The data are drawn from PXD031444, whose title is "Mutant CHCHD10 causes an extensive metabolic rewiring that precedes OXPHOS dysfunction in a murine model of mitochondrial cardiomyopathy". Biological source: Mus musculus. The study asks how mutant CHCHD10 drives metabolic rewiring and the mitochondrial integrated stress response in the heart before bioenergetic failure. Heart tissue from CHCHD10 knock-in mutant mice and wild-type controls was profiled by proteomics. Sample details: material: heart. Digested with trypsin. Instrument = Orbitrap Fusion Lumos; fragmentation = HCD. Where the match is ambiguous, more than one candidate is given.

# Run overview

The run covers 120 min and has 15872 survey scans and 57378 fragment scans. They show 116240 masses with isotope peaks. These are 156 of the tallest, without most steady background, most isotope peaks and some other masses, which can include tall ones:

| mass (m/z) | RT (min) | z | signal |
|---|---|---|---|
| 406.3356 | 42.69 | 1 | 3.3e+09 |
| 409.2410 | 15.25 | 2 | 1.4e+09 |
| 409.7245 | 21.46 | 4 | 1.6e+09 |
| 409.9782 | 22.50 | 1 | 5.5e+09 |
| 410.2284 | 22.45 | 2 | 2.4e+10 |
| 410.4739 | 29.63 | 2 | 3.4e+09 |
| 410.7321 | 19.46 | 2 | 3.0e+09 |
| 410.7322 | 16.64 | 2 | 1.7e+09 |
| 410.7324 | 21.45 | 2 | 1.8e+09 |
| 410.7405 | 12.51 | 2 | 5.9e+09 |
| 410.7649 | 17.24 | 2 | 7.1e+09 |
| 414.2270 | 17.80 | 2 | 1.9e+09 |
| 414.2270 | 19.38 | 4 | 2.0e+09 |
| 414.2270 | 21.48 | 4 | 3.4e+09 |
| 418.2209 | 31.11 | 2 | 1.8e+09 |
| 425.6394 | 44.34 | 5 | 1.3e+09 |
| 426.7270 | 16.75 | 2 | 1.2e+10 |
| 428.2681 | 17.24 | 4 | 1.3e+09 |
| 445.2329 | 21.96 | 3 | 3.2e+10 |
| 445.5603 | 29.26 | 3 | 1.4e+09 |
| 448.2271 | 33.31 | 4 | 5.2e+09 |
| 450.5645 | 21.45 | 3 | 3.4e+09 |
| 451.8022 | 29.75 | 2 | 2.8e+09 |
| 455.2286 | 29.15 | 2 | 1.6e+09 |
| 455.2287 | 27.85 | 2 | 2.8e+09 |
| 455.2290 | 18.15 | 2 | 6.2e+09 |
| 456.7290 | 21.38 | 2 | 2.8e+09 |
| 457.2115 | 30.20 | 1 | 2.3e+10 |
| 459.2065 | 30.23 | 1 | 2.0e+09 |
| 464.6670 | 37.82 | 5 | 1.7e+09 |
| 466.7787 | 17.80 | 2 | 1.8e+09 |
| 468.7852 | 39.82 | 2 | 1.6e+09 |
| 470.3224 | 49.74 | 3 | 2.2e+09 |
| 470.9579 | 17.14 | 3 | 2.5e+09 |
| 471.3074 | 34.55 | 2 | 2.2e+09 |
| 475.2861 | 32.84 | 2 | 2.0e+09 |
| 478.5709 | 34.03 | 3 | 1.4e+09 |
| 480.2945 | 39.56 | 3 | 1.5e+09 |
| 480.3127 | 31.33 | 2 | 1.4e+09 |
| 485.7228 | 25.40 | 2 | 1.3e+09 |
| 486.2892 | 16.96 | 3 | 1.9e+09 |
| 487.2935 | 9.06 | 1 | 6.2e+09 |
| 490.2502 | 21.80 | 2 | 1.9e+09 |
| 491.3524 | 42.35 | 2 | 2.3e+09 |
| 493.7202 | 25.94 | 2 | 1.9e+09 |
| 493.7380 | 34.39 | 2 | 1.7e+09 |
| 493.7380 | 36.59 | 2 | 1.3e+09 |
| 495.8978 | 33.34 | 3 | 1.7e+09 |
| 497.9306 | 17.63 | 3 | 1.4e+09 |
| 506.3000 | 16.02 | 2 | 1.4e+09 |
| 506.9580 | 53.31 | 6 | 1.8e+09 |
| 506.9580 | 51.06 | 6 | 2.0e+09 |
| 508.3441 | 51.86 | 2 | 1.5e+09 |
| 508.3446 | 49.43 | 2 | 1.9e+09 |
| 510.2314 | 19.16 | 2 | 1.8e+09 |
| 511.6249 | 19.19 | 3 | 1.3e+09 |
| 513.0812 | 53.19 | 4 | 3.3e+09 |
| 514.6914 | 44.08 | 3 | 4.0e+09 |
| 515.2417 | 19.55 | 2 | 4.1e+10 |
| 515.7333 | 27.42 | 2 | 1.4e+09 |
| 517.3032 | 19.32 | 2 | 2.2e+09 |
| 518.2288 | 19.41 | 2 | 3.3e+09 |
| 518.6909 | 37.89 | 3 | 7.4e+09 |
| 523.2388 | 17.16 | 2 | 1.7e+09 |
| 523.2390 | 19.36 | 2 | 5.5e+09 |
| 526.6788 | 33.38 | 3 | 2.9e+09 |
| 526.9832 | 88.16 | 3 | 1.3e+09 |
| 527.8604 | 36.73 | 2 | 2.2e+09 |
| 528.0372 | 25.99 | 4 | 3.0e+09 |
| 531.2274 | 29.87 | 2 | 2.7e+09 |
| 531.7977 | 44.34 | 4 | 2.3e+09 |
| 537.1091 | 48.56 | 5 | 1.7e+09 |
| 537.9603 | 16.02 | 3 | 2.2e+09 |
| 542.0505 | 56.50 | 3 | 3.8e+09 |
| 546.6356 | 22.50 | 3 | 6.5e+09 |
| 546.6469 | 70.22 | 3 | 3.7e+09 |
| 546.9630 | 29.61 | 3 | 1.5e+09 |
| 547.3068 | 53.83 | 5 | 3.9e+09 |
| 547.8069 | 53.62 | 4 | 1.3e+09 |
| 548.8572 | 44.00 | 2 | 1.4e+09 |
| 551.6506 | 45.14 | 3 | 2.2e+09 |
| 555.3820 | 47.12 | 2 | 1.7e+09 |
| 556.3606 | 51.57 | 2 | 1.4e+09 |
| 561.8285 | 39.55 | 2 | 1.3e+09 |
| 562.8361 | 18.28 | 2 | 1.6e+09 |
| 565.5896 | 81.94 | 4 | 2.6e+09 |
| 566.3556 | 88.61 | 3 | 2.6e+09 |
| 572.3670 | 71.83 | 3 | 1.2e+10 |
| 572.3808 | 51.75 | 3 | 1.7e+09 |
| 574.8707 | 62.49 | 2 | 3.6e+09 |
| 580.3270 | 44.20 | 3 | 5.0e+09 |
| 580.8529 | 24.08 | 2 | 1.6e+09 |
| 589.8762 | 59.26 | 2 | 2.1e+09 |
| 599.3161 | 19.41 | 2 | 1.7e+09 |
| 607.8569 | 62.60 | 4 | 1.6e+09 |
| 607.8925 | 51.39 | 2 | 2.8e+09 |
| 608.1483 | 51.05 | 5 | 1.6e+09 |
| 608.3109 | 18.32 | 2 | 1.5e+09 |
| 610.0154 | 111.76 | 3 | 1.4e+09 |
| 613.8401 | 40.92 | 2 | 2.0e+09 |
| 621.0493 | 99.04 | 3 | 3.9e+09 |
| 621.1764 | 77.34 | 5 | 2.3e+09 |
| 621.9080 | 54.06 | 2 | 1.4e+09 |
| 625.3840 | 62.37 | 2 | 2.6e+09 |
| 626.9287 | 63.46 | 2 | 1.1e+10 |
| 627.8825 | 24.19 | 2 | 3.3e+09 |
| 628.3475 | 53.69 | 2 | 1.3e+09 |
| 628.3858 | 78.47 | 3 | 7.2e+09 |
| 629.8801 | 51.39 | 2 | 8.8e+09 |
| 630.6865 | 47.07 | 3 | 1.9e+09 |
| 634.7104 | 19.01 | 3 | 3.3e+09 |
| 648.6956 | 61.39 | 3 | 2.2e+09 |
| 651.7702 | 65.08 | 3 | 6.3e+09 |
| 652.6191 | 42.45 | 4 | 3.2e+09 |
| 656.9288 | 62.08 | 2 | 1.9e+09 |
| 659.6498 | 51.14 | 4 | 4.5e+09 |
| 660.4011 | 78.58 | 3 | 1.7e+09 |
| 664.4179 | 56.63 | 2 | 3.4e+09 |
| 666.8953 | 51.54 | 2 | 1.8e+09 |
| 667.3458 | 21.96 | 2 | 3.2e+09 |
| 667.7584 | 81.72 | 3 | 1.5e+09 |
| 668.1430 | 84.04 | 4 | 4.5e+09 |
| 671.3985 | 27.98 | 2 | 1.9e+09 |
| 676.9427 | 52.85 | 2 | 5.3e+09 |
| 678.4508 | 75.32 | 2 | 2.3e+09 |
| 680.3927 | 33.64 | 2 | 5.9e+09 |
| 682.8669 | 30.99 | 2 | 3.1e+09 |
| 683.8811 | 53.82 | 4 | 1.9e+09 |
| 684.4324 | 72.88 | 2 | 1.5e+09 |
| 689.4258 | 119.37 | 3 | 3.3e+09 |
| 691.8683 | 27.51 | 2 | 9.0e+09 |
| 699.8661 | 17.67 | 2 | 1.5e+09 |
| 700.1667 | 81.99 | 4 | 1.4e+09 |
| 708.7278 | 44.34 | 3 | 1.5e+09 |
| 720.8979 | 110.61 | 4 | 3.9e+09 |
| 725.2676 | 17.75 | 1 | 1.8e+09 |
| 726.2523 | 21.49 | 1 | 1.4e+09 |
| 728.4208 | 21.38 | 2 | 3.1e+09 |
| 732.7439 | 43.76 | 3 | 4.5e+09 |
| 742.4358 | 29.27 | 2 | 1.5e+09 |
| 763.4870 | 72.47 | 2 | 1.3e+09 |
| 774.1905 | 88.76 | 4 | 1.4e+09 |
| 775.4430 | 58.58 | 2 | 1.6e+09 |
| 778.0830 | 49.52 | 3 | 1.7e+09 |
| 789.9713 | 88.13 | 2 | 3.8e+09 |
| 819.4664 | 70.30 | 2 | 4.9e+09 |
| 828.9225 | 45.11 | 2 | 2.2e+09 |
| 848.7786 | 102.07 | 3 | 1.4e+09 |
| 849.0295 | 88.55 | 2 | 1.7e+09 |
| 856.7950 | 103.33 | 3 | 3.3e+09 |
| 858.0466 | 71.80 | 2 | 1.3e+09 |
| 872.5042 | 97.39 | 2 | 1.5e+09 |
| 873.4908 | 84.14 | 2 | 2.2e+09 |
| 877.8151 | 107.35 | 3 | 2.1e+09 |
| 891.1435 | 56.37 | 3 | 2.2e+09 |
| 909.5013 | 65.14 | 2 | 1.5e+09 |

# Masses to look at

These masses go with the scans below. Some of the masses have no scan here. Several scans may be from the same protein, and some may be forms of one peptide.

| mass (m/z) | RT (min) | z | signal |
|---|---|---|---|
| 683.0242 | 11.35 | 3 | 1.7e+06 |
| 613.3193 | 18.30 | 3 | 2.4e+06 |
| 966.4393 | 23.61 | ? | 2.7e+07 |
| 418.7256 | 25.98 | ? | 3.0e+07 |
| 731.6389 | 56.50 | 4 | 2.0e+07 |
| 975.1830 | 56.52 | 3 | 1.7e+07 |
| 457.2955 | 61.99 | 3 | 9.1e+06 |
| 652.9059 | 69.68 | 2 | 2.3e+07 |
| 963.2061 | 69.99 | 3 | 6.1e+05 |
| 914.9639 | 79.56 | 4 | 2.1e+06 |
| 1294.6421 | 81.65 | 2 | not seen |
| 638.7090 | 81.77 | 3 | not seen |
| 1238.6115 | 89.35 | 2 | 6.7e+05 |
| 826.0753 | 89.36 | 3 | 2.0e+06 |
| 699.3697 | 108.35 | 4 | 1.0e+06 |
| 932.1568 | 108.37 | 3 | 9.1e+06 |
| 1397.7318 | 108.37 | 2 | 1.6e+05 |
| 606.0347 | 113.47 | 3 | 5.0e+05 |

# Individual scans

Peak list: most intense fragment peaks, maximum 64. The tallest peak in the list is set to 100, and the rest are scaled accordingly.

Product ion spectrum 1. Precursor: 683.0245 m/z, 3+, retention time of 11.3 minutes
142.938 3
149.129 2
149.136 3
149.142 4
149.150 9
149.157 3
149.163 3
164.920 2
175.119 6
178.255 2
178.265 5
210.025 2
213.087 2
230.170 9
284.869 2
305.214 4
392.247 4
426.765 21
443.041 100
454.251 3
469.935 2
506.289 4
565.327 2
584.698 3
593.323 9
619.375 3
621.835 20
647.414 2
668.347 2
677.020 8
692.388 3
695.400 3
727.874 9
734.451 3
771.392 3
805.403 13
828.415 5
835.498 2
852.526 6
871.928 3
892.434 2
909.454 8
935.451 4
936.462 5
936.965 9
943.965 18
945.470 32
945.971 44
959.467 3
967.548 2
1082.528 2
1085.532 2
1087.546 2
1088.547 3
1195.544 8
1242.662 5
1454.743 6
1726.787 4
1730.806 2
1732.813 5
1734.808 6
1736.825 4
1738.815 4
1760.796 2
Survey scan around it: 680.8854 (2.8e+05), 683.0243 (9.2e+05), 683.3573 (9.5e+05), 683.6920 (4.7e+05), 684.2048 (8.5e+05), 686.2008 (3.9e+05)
Interpreted peaks: y1 175.119; intact tag 305.214; b1 392.247; y5++ 426.765; b2 506.289; a3 565.327; b3 593.323; y9++ 621.835; y3-NH3 647.414; parent-H2O+++ 677.020; y11++ 727.874; y4-NH3 734.451; y12++ 771.392; b5 805.403; y13++ 828.415; y5-NH3 835.498; y5 852.526; b6 892.434; y6 967.548; b9 1195.544; y9 1242.662; y11 1454.743
Call: [TMTpro]-SNSPDSSTDTSGK[TMTpro]R, confident
Source protein: Poly(A) RNA polymerase, mitochondrial (Mtpap, Q9D0D3)

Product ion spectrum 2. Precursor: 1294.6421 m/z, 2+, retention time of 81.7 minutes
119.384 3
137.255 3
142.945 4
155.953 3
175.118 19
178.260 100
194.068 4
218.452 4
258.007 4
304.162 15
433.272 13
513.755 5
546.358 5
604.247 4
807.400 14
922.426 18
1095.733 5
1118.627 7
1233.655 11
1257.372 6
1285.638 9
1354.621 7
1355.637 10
Interpreted peaks: y1 175.118; y2 304.162; b1 433.272; b2 546.358; y6 807.400; y7 922.426; b7 1118.627; b8 1233.655; parent-NH3++ 1285.638; y11 1354.621
Call: [TMTpro]-QLPFRGDDGIFDDNFIEER isolated at M+1, fairly confident
Source protein: a variant or close relative of Sorting nexin-3 (Snx3, O70492)

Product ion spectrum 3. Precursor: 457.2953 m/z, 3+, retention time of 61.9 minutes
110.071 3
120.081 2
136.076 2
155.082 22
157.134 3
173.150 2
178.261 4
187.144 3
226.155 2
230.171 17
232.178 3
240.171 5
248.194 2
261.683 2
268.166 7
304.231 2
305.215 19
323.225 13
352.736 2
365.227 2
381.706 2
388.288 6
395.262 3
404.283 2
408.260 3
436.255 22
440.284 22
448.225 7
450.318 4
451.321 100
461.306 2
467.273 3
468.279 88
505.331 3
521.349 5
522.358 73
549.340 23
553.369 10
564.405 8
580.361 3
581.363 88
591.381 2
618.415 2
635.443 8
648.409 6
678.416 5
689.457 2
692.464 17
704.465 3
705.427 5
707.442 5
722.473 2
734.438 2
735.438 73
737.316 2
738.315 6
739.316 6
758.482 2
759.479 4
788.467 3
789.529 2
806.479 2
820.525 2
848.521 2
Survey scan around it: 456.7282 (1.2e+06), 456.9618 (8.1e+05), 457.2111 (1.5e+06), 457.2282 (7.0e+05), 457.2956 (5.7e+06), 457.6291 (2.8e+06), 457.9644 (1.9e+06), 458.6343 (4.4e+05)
Interpreted peaks: imm. Y 136.076; PG internal 155.082; y2++ 261.683; LPG internal 268.166; intact tag 305.215; y5++ 395.262; a1 440.284; y1 451.321; b1 468.279; y2-NH3 505.331; y2 522.358; a2 553.369; b2 581.363; y3-NH3 618.415; y3 635.443; b3 678.416; y4 692.464; a4 707.442; b4 735.438; a5 820.525; b5 848.521
Call: [TMTpro]-YLPGLAK[TMTpro], confident
Source protein: Glutaryl-CoA dehydrogenase, mitochondrial (Gcdh, Q60759)

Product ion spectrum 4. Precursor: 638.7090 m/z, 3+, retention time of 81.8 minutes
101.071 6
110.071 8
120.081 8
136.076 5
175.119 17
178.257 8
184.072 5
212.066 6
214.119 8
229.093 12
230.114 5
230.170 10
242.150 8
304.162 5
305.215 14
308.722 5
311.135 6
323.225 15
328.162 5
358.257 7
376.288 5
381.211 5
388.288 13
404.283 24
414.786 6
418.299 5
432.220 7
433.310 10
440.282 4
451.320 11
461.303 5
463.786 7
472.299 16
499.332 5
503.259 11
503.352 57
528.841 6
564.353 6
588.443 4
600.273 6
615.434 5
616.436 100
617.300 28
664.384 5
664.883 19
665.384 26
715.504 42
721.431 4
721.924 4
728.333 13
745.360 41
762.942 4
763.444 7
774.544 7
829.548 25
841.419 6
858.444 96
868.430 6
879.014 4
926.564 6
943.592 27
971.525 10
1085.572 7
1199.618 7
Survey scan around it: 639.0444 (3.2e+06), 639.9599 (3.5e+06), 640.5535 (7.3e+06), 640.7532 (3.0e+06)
Interpreted peaks: imm. Q 101.071; y1 175.119; VN internal 214.119; NN internal 229.093; LQ internal 242.150; y2 304.162; intact tag 305.215; VNN internal 328.162; a1 376.288; b1 404.283; y3 432.220; y4 503.259; b2 503.352; a3 588.443; y5-NH3 600.273; b3 616.436; y5 617.300; b4 715.504; y6-NH3 728.333; y6 745.360; b5 829.548; y7-NH3 841.419; y7 858.444; b6-NH3 926.564; b6 943.592; y8 971.525; y9 1085.572; y10 1199.618
Call: [TMTpro]-VVLVNNILQNAQER, confident
Source protein: SNARE-associated protein Snapin (Snapin, Q9Z266)

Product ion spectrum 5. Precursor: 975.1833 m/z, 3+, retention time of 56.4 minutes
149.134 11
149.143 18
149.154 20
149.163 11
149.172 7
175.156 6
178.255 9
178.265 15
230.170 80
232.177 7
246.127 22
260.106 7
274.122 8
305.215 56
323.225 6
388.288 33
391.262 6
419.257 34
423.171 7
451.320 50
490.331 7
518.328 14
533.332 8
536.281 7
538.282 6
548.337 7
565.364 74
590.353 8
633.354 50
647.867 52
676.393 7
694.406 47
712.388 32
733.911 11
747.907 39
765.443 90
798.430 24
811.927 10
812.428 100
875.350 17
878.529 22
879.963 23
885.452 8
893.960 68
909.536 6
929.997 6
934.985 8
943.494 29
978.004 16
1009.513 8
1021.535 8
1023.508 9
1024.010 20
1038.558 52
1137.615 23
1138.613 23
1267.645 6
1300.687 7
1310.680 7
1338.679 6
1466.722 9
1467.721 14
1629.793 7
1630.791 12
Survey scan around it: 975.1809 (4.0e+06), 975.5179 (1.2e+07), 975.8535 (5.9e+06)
Interpreted peaks: C[Carbamidomethyl]I-CO internal 246.127; VC[Carbamidomethyl] internal 260.106; C[Carbamidomethyl]I internal 274.122; intact tag 305.215; a1 391.262; b1 419.257; YVC[Carbamidomethyl] internal 423.171; y1 451.320; a2 490.331; b2 518.328; b4++ 533.332; y2-NH3 548.337; y2 565.364; b5++ 590.353; b3 633.354; b6++ 647.867; y3-H2O 676.393; y3 694.406; b7++ 712.388; b8++ 747.907; y4 765.443; b9++ 812.428; y5 878.529; b10-NH3++ 885.452; b10++ 893.960; b11-NH3++ 934.985; b11++ 943.494; y6-NH3 1021.535; b12++ 1023.508; b12++ isotope 1024.010; y6 1038.558; y8 1300.687
Call: [TMTpro]-NVDK[TMTpro]NDEAEYVC[Carbamidomethyl]IAENK[TMTpro], confident
Source protein: Neural cell adhesion molecule 1 (Ncam1, P13595)

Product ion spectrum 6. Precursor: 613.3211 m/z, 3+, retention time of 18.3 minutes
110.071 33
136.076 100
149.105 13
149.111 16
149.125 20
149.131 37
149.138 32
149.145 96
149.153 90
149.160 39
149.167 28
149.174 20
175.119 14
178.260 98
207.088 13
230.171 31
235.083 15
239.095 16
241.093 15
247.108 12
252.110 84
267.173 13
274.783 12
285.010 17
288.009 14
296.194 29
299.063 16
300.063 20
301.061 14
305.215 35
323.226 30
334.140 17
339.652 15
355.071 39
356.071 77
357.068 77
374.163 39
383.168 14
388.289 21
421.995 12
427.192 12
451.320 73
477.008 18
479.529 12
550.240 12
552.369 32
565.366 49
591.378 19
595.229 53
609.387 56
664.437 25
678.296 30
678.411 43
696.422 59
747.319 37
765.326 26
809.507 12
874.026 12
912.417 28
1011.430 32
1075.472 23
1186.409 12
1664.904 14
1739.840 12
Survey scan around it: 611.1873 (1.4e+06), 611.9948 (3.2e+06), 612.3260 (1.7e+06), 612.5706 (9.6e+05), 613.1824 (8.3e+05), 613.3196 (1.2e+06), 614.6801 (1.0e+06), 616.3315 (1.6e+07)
Interpreted peaks: imm. H 110.071; imm. Y 136.076; b2-NH3 235.083; b2 252.110; y3-H2O++ 296.194; intact tag 305.215; b6++ 339.652; b7-H2O++ 374.163; b7++ 383.168; PSNQ internal 427.192; y1 451.320; b5 550.240; y2 552.369; y3-H2O 591.378; y3 609.387; b6 678.296; y4-H2O 678.411; y4 696.422; b7-H2O 747.319; b7 765.326; y5 809.507; b9-H2O 1011.430
Call: HNPSNQSYTLSGTK[TMTpro], confident
Source protein: Glutaryl-CoA dehydrogenase, mitochondrial (Gcdh, Q60759)

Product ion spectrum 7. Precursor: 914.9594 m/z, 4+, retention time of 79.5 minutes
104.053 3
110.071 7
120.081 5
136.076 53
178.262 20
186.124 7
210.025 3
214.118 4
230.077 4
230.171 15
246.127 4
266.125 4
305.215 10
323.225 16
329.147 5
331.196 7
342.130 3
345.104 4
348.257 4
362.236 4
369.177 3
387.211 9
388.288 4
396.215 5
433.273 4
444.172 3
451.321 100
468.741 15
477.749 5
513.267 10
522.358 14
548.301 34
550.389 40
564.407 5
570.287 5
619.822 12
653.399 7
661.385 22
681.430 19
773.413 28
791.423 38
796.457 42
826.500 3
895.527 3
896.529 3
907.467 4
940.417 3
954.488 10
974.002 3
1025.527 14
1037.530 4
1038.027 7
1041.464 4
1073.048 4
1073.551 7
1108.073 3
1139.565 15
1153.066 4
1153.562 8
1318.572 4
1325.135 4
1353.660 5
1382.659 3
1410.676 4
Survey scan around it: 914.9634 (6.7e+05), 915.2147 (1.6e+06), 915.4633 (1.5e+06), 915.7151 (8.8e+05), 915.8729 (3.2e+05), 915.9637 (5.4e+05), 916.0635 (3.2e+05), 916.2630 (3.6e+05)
Interpreted peaks: none
Call: none found

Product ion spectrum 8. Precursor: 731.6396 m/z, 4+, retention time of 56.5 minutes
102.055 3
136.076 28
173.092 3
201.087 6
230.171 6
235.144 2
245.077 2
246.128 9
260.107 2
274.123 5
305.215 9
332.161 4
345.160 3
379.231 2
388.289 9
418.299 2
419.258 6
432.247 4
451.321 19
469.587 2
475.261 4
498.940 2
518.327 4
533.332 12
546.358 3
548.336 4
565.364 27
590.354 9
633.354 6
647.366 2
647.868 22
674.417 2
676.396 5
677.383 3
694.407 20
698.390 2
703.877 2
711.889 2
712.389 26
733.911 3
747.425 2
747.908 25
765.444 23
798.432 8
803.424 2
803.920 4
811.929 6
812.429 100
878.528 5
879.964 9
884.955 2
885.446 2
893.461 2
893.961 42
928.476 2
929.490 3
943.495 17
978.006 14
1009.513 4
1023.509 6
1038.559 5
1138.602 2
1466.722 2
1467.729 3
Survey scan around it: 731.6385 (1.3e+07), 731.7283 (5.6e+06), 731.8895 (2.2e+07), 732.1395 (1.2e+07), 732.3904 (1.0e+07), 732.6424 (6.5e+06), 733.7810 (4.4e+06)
Same neutral mass as scan 5, at another charge and at about the same time. The peaks in common include scan 5's b11++, b12++, y1, y2, y3, y4, y5 and y6.
Interpreted peaks: imm. E 102.055; imm. Y 136.076; EA-CO internal 173.092; EA internal 201.087; DE internal 245.077; C[Carbamidomethyl]I-CO internal 246.128; VC[Carbamidomethyl] internal 260.107; C[Carbamidomethyl]I internal 274.123; intact tag 305.215; C[Carbamidomethyl]IA internal 345.160; b1 419.258; y1 451.321; b2 518.327; b4++ 533.332; y2-NH3 548.336; y2 565.364; b5++ 590.354; b3 633.354; b6++ 647.868; y3-H2O 676.396; y3-NH3 677.383; y3 694.407; b7-NH3++ 703.877; b7++ 712.389; b8++ 747.908; y4 765.444; b9-H2O++ 803.424; b9-NH3++ 803.920; b9++ 812.429; y5 878.528; b10-H2O++ 884.955; b10-NH3++ 885.446; b10++ 893.961; b11++ 943.495; b12++ 1023.509; y6 1038.559
Call: [TMTpro]-NVDK[TMTpro]NDEAEYVC[Carbamidomethyl]IAENK[TMTpro], confident
Source protein: Neural cell adhesion molecule 1 (Ncam1, P13595)

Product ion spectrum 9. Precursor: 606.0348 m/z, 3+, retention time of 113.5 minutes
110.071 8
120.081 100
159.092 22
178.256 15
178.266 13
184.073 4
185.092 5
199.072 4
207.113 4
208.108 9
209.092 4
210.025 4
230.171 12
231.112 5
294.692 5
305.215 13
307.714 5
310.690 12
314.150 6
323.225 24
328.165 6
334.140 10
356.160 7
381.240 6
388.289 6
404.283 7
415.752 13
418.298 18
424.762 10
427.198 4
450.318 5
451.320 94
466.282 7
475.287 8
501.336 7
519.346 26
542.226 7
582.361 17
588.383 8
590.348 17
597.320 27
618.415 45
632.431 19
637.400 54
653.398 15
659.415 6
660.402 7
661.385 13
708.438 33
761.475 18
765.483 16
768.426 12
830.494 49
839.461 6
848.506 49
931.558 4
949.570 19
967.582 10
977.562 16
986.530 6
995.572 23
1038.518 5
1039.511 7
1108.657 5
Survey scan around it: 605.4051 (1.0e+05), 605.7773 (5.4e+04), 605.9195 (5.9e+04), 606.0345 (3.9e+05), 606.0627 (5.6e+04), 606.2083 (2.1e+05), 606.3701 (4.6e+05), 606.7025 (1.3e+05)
Interpreted peaks: imm. F 120.081; imm. W 159.092; intact tag 305.215; y2-NH3++ 310.690; b1 418.298; y1 451.320; b2-H2O 501.336; b2 519.346; b3 632.431; y2 637.400; y3 708.438; b4 761.475; b5-H2O 830.494; b5 848.506; a6 967.582; b6-H2O 977.562; b6 995.572; b7 1108.657
Call: [TMTpro]-ITLESFLAWK[TMTpro], confident
Source protein: Zinc finger CCCH domain-containing protein 15 (Zc3h15, Q3TIV5)

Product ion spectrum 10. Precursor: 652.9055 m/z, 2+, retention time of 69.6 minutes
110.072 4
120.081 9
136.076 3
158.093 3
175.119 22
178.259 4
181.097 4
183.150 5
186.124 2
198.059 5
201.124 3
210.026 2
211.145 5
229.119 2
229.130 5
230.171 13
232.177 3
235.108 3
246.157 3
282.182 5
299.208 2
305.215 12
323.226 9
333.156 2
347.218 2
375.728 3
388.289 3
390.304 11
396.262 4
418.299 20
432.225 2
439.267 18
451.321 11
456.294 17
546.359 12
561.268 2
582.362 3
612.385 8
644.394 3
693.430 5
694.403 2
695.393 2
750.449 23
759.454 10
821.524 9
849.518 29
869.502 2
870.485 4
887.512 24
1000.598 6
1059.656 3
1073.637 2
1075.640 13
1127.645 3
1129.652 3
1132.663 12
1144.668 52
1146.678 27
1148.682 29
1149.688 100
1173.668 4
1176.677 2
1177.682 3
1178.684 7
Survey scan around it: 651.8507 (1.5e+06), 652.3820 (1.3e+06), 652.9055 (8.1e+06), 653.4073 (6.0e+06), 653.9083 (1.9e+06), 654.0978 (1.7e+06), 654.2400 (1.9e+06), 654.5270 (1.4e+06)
Interpreted peaks: imm. F 120.081; y1-NH3 158.093; y1 175.119; y2-NH3 229.130; y2 246.157; PLA internal 282.182; intact tag 305.215; QFG internal 333.156; a1 390.304; b1 418.299; QFGV internal 432.225; y4-NH3 439.267; y4 456.294; b2 546.359; y6 612.385; parent-NH3++ 644.394; b3 693.430; b4 750.449; y7 759.454; a5 821.524; b5 849.518; y8-NH3 870.485; y8 887.512; b7 1059.656
Call: [TMTpro]-IQFGVPLAR, confident
Source protein: Glutaryl-CoA dehydrogenase, mitochondrial (Gcdh, Q60759)

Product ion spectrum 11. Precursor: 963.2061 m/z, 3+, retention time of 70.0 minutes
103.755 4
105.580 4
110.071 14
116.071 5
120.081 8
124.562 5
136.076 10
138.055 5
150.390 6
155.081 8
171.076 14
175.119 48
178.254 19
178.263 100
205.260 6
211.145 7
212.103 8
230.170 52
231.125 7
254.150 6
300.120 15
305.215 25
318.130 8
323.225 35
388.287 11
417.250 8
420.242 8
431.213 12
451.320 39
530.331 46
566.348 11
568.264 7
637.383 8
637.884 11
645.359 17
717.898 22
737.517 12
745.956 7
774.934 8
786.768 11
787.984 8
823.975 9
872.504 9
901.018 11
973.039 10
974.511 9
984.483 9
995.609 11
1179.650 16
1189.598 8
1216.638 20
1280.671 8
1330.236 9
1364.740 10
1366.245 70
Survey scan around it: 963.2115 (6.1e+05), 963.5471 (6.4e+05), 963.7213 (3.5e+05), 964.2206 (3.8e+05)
Interpreted peaks: y1 175.119; intact tag 305.215; y3 417.250; y4 530.331; y5 645.359; b1 737.517; b7++ 901.018; y8 974.511; b3 995.609; b12++ 1179.650; y10 1216.638
Call: [TMTpro]-K[TMTpro]EEK[TMTpro]EDEISLEDLIER, confident
Source protein: Zinc finger CCCH domain-containing protein 15 (Zc3h15, Q3TIV5)

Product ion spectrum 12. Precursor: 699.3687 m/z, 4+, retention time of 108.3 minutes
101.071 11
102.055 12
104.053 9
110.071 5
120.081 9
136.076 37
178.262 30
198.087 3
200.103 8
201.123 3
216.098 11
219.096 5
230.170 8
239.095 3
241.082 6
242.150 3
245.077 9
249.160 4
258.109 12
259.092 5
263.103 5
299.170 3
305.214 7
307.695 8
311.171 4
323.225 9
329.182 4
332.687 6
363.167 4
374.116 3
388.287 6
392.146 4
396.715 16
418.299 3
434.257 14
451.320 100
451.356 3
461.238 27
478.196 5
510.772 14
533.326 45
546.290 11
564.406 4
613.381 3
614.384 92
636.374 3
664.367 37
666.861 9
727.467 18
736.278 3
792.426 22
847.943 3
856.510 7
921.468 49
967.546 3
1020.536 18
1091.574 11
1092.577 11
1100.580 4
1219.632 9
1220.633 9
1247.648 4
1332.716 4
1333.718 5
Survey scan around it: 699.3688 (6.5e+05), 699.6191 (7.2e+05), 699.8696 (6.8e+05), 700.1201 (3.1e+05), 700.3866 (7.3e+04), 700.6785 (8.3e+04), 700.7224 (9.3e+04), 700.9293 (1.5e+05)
Interpreted peaks: imm. Q 101.071; imm. E 102.055; imm. M 104.053; imm. F 120.081; imm. Y 136.076; SQ-H2O internal 198.087; AQ internal 200.103; LS internal 201.123; SQ internal 216.098; EE-H2O internal 241.082; QL internal 242.150; DE internal 245.077; QE internal 258.109; EE internal 259.092; FD internal 263.103; VAQ internal 299.170; intact tag 305.214; y2++ 307.695; QLS-H2O internal 311.171; QLS internal 329.182; SQF internal 363.167; FDE internal 392.146; b1 434.257; y1 451.320; SQFD internal 478.196; b2 533.326; y2 614.384; a3 636.374; b3 664.367; y3 727.467; b4 792.426; y4 856.510; b5 921.468; y5-H2O 967.546; b6 1020.536; b7 1091.574; b7 isotope 1092.577; y6 1100.580; b8 1219.632; b8 isotope 1220.633; y7 1247.648; b9 1332.716; b9 isotope 1333.718
Call: [TMTpro]-EVMQEVAQLSQFDEELYK[TMTpro], confident
Source protein: Serine--tRNA ligase, cytoplasmic (Sars1, P26638)

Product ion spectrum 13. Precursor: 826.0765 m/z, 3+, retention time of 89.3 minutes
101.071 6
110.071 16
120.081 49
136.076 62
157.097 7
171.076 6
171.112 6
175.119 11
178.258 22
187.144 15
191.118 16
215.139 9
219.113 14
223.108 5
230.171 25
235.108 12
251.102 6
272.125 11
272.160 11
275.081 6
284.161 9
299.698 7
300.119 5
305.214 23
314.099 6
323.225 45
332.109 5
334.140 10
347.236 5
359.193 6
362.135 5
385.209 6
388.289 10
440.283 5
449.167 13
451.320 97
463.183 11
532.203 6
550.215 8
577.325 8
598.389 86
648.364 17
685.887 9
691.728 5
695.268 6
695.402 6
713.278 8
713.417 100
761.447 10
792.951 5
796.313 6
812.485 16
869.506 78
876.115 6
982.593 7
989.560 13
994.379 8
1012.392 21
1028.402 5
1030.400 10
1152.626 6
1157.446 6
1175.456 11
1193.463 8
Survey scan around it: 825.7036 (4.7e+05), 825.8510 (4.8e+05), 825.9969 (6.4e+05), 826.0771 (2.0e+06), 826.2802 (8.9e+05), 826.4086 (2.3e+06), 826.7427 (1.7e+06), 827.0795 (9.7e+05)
Interpreted peaks: imm. F 120.081; imm. Y 136.076; GV internal 157.097; IG internal 171.112; TI-CO internal 187.144; a2 191.118; TI internal 215.139; b2 219.113; SY-CO internal 223.108; SY internal 251.102; GVD internal 272.125; TIG internal 272.160; y2++ 299.698; intact tag 305.214; DDT-H2O internal 314.099; DDT internal 332.109; b3 334.140; STIG internal 359.193; IGVD internal 385.209; b4 449.167; y1 451.320; b5-H2O 532.203; b5 550.215; y8-NH3++ 577.325; y2 598.389; b6-H2O 695.268; y3-H2O 695.402; b6 713.278; y3 713.417; b7-H2O 796.313; y4 812.485; y5 869.506; y6 982.593; b9-H2O 1012.392; b9 1030.400; b10-H2O 1175.456; b10 1193.463
Call: FADDTYTESYISTIGVDFK[TMTpro], confident
Source protein: Ras-related protein Rab-1A (Rab1a, P62821) (or a close relative)

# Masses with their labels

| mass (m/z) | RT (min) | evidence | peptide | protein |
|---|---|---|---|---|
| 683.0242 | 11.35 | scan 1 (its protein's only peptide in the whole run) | [TMTpro]-SNSPDSSTDTSGK[TMTpro]R | Mtpap (rests on one peptide) |
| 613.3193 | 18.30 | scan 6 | HNPSNQSYTLSGTK[TMTpro] | Gcdh |
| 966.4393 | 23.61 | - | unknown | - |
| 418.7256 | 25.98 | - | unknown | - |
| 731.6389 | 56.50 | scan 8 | [TMTpro]-NVDK[TMTpro]NDEAEYVC[Carbamidomethyl]IAENK[TMTpro] | Ncam1 |
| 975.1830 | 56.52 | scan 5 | [TMTpro]-NVDK[TMTpro]NDEAEYVC[Carbamidomethyl]IAENK[TMTpro] | Ncam1 |
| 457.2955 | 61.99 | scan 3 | [TMTpro]-YLPGLAK[TMTpro] | Gcdh |
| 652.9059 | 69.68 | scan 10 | [TMTpro]-IQFGVPLAR | Gcdh |
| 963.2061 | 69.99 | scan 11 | [TMTpro]-K[TMTpro]EEK[TMTpro]EDEISLEDLIER | Zc3h15 |
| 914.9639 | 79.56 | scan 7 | unknown | - |
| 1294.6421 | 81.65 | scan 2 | [TMTpro]-QLPFRGDDGIFDDNFIEER isolated at M+1 | a variant or close relative of Snx3 |
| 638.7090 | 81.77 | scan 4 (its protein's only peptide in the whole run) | [TMTpro]-VVLVNNILQNAQER | Snapin (rests on one peptide) |
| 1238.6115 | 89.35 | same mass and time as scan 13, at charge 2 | FADDTYTESYISTIGVDFK[TMTpro] | Rab1a (or a close relative) |
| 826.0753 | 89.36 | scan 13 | FADDTYTESYISTIGVDFK[TMTpro] | Rab1a (or a close relative) |
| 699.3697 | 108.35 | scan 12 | [TMTpro]-EVMQEVAQLSQFDEELYK[TMTpro] | Sars1 |
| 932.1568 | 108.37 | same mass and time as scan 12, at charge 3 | [TMTpro]-EVMQEVAQLSQFDEELYK[TMTpro] | Sars1 |
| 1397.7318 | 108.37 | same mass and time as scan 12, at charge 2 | [TMTpro]-EVMQEVAQLSQFDEELYK[TMTpro] | Sars1 |
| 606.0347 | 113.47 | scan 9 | [TMTpro]-ITLESFLAWK[TMTpro] | Zc3h15 |

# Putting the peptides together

- Scans 3, 6 and 10: 3 peptides of Glutaryl-CoA dehydrogenase, mitochondrial (Gcdh, Q60759). These scans cover residues 164-170, 197-210 and 320-328 of its 438 residues.
- Scans 9 and 11: 2 peptides of Zinc finger CCCH domain-containing protein 15 (Zc3h15, Q3TIV5). These scans cover residues 223-238 and 250-259 of its 426 residues.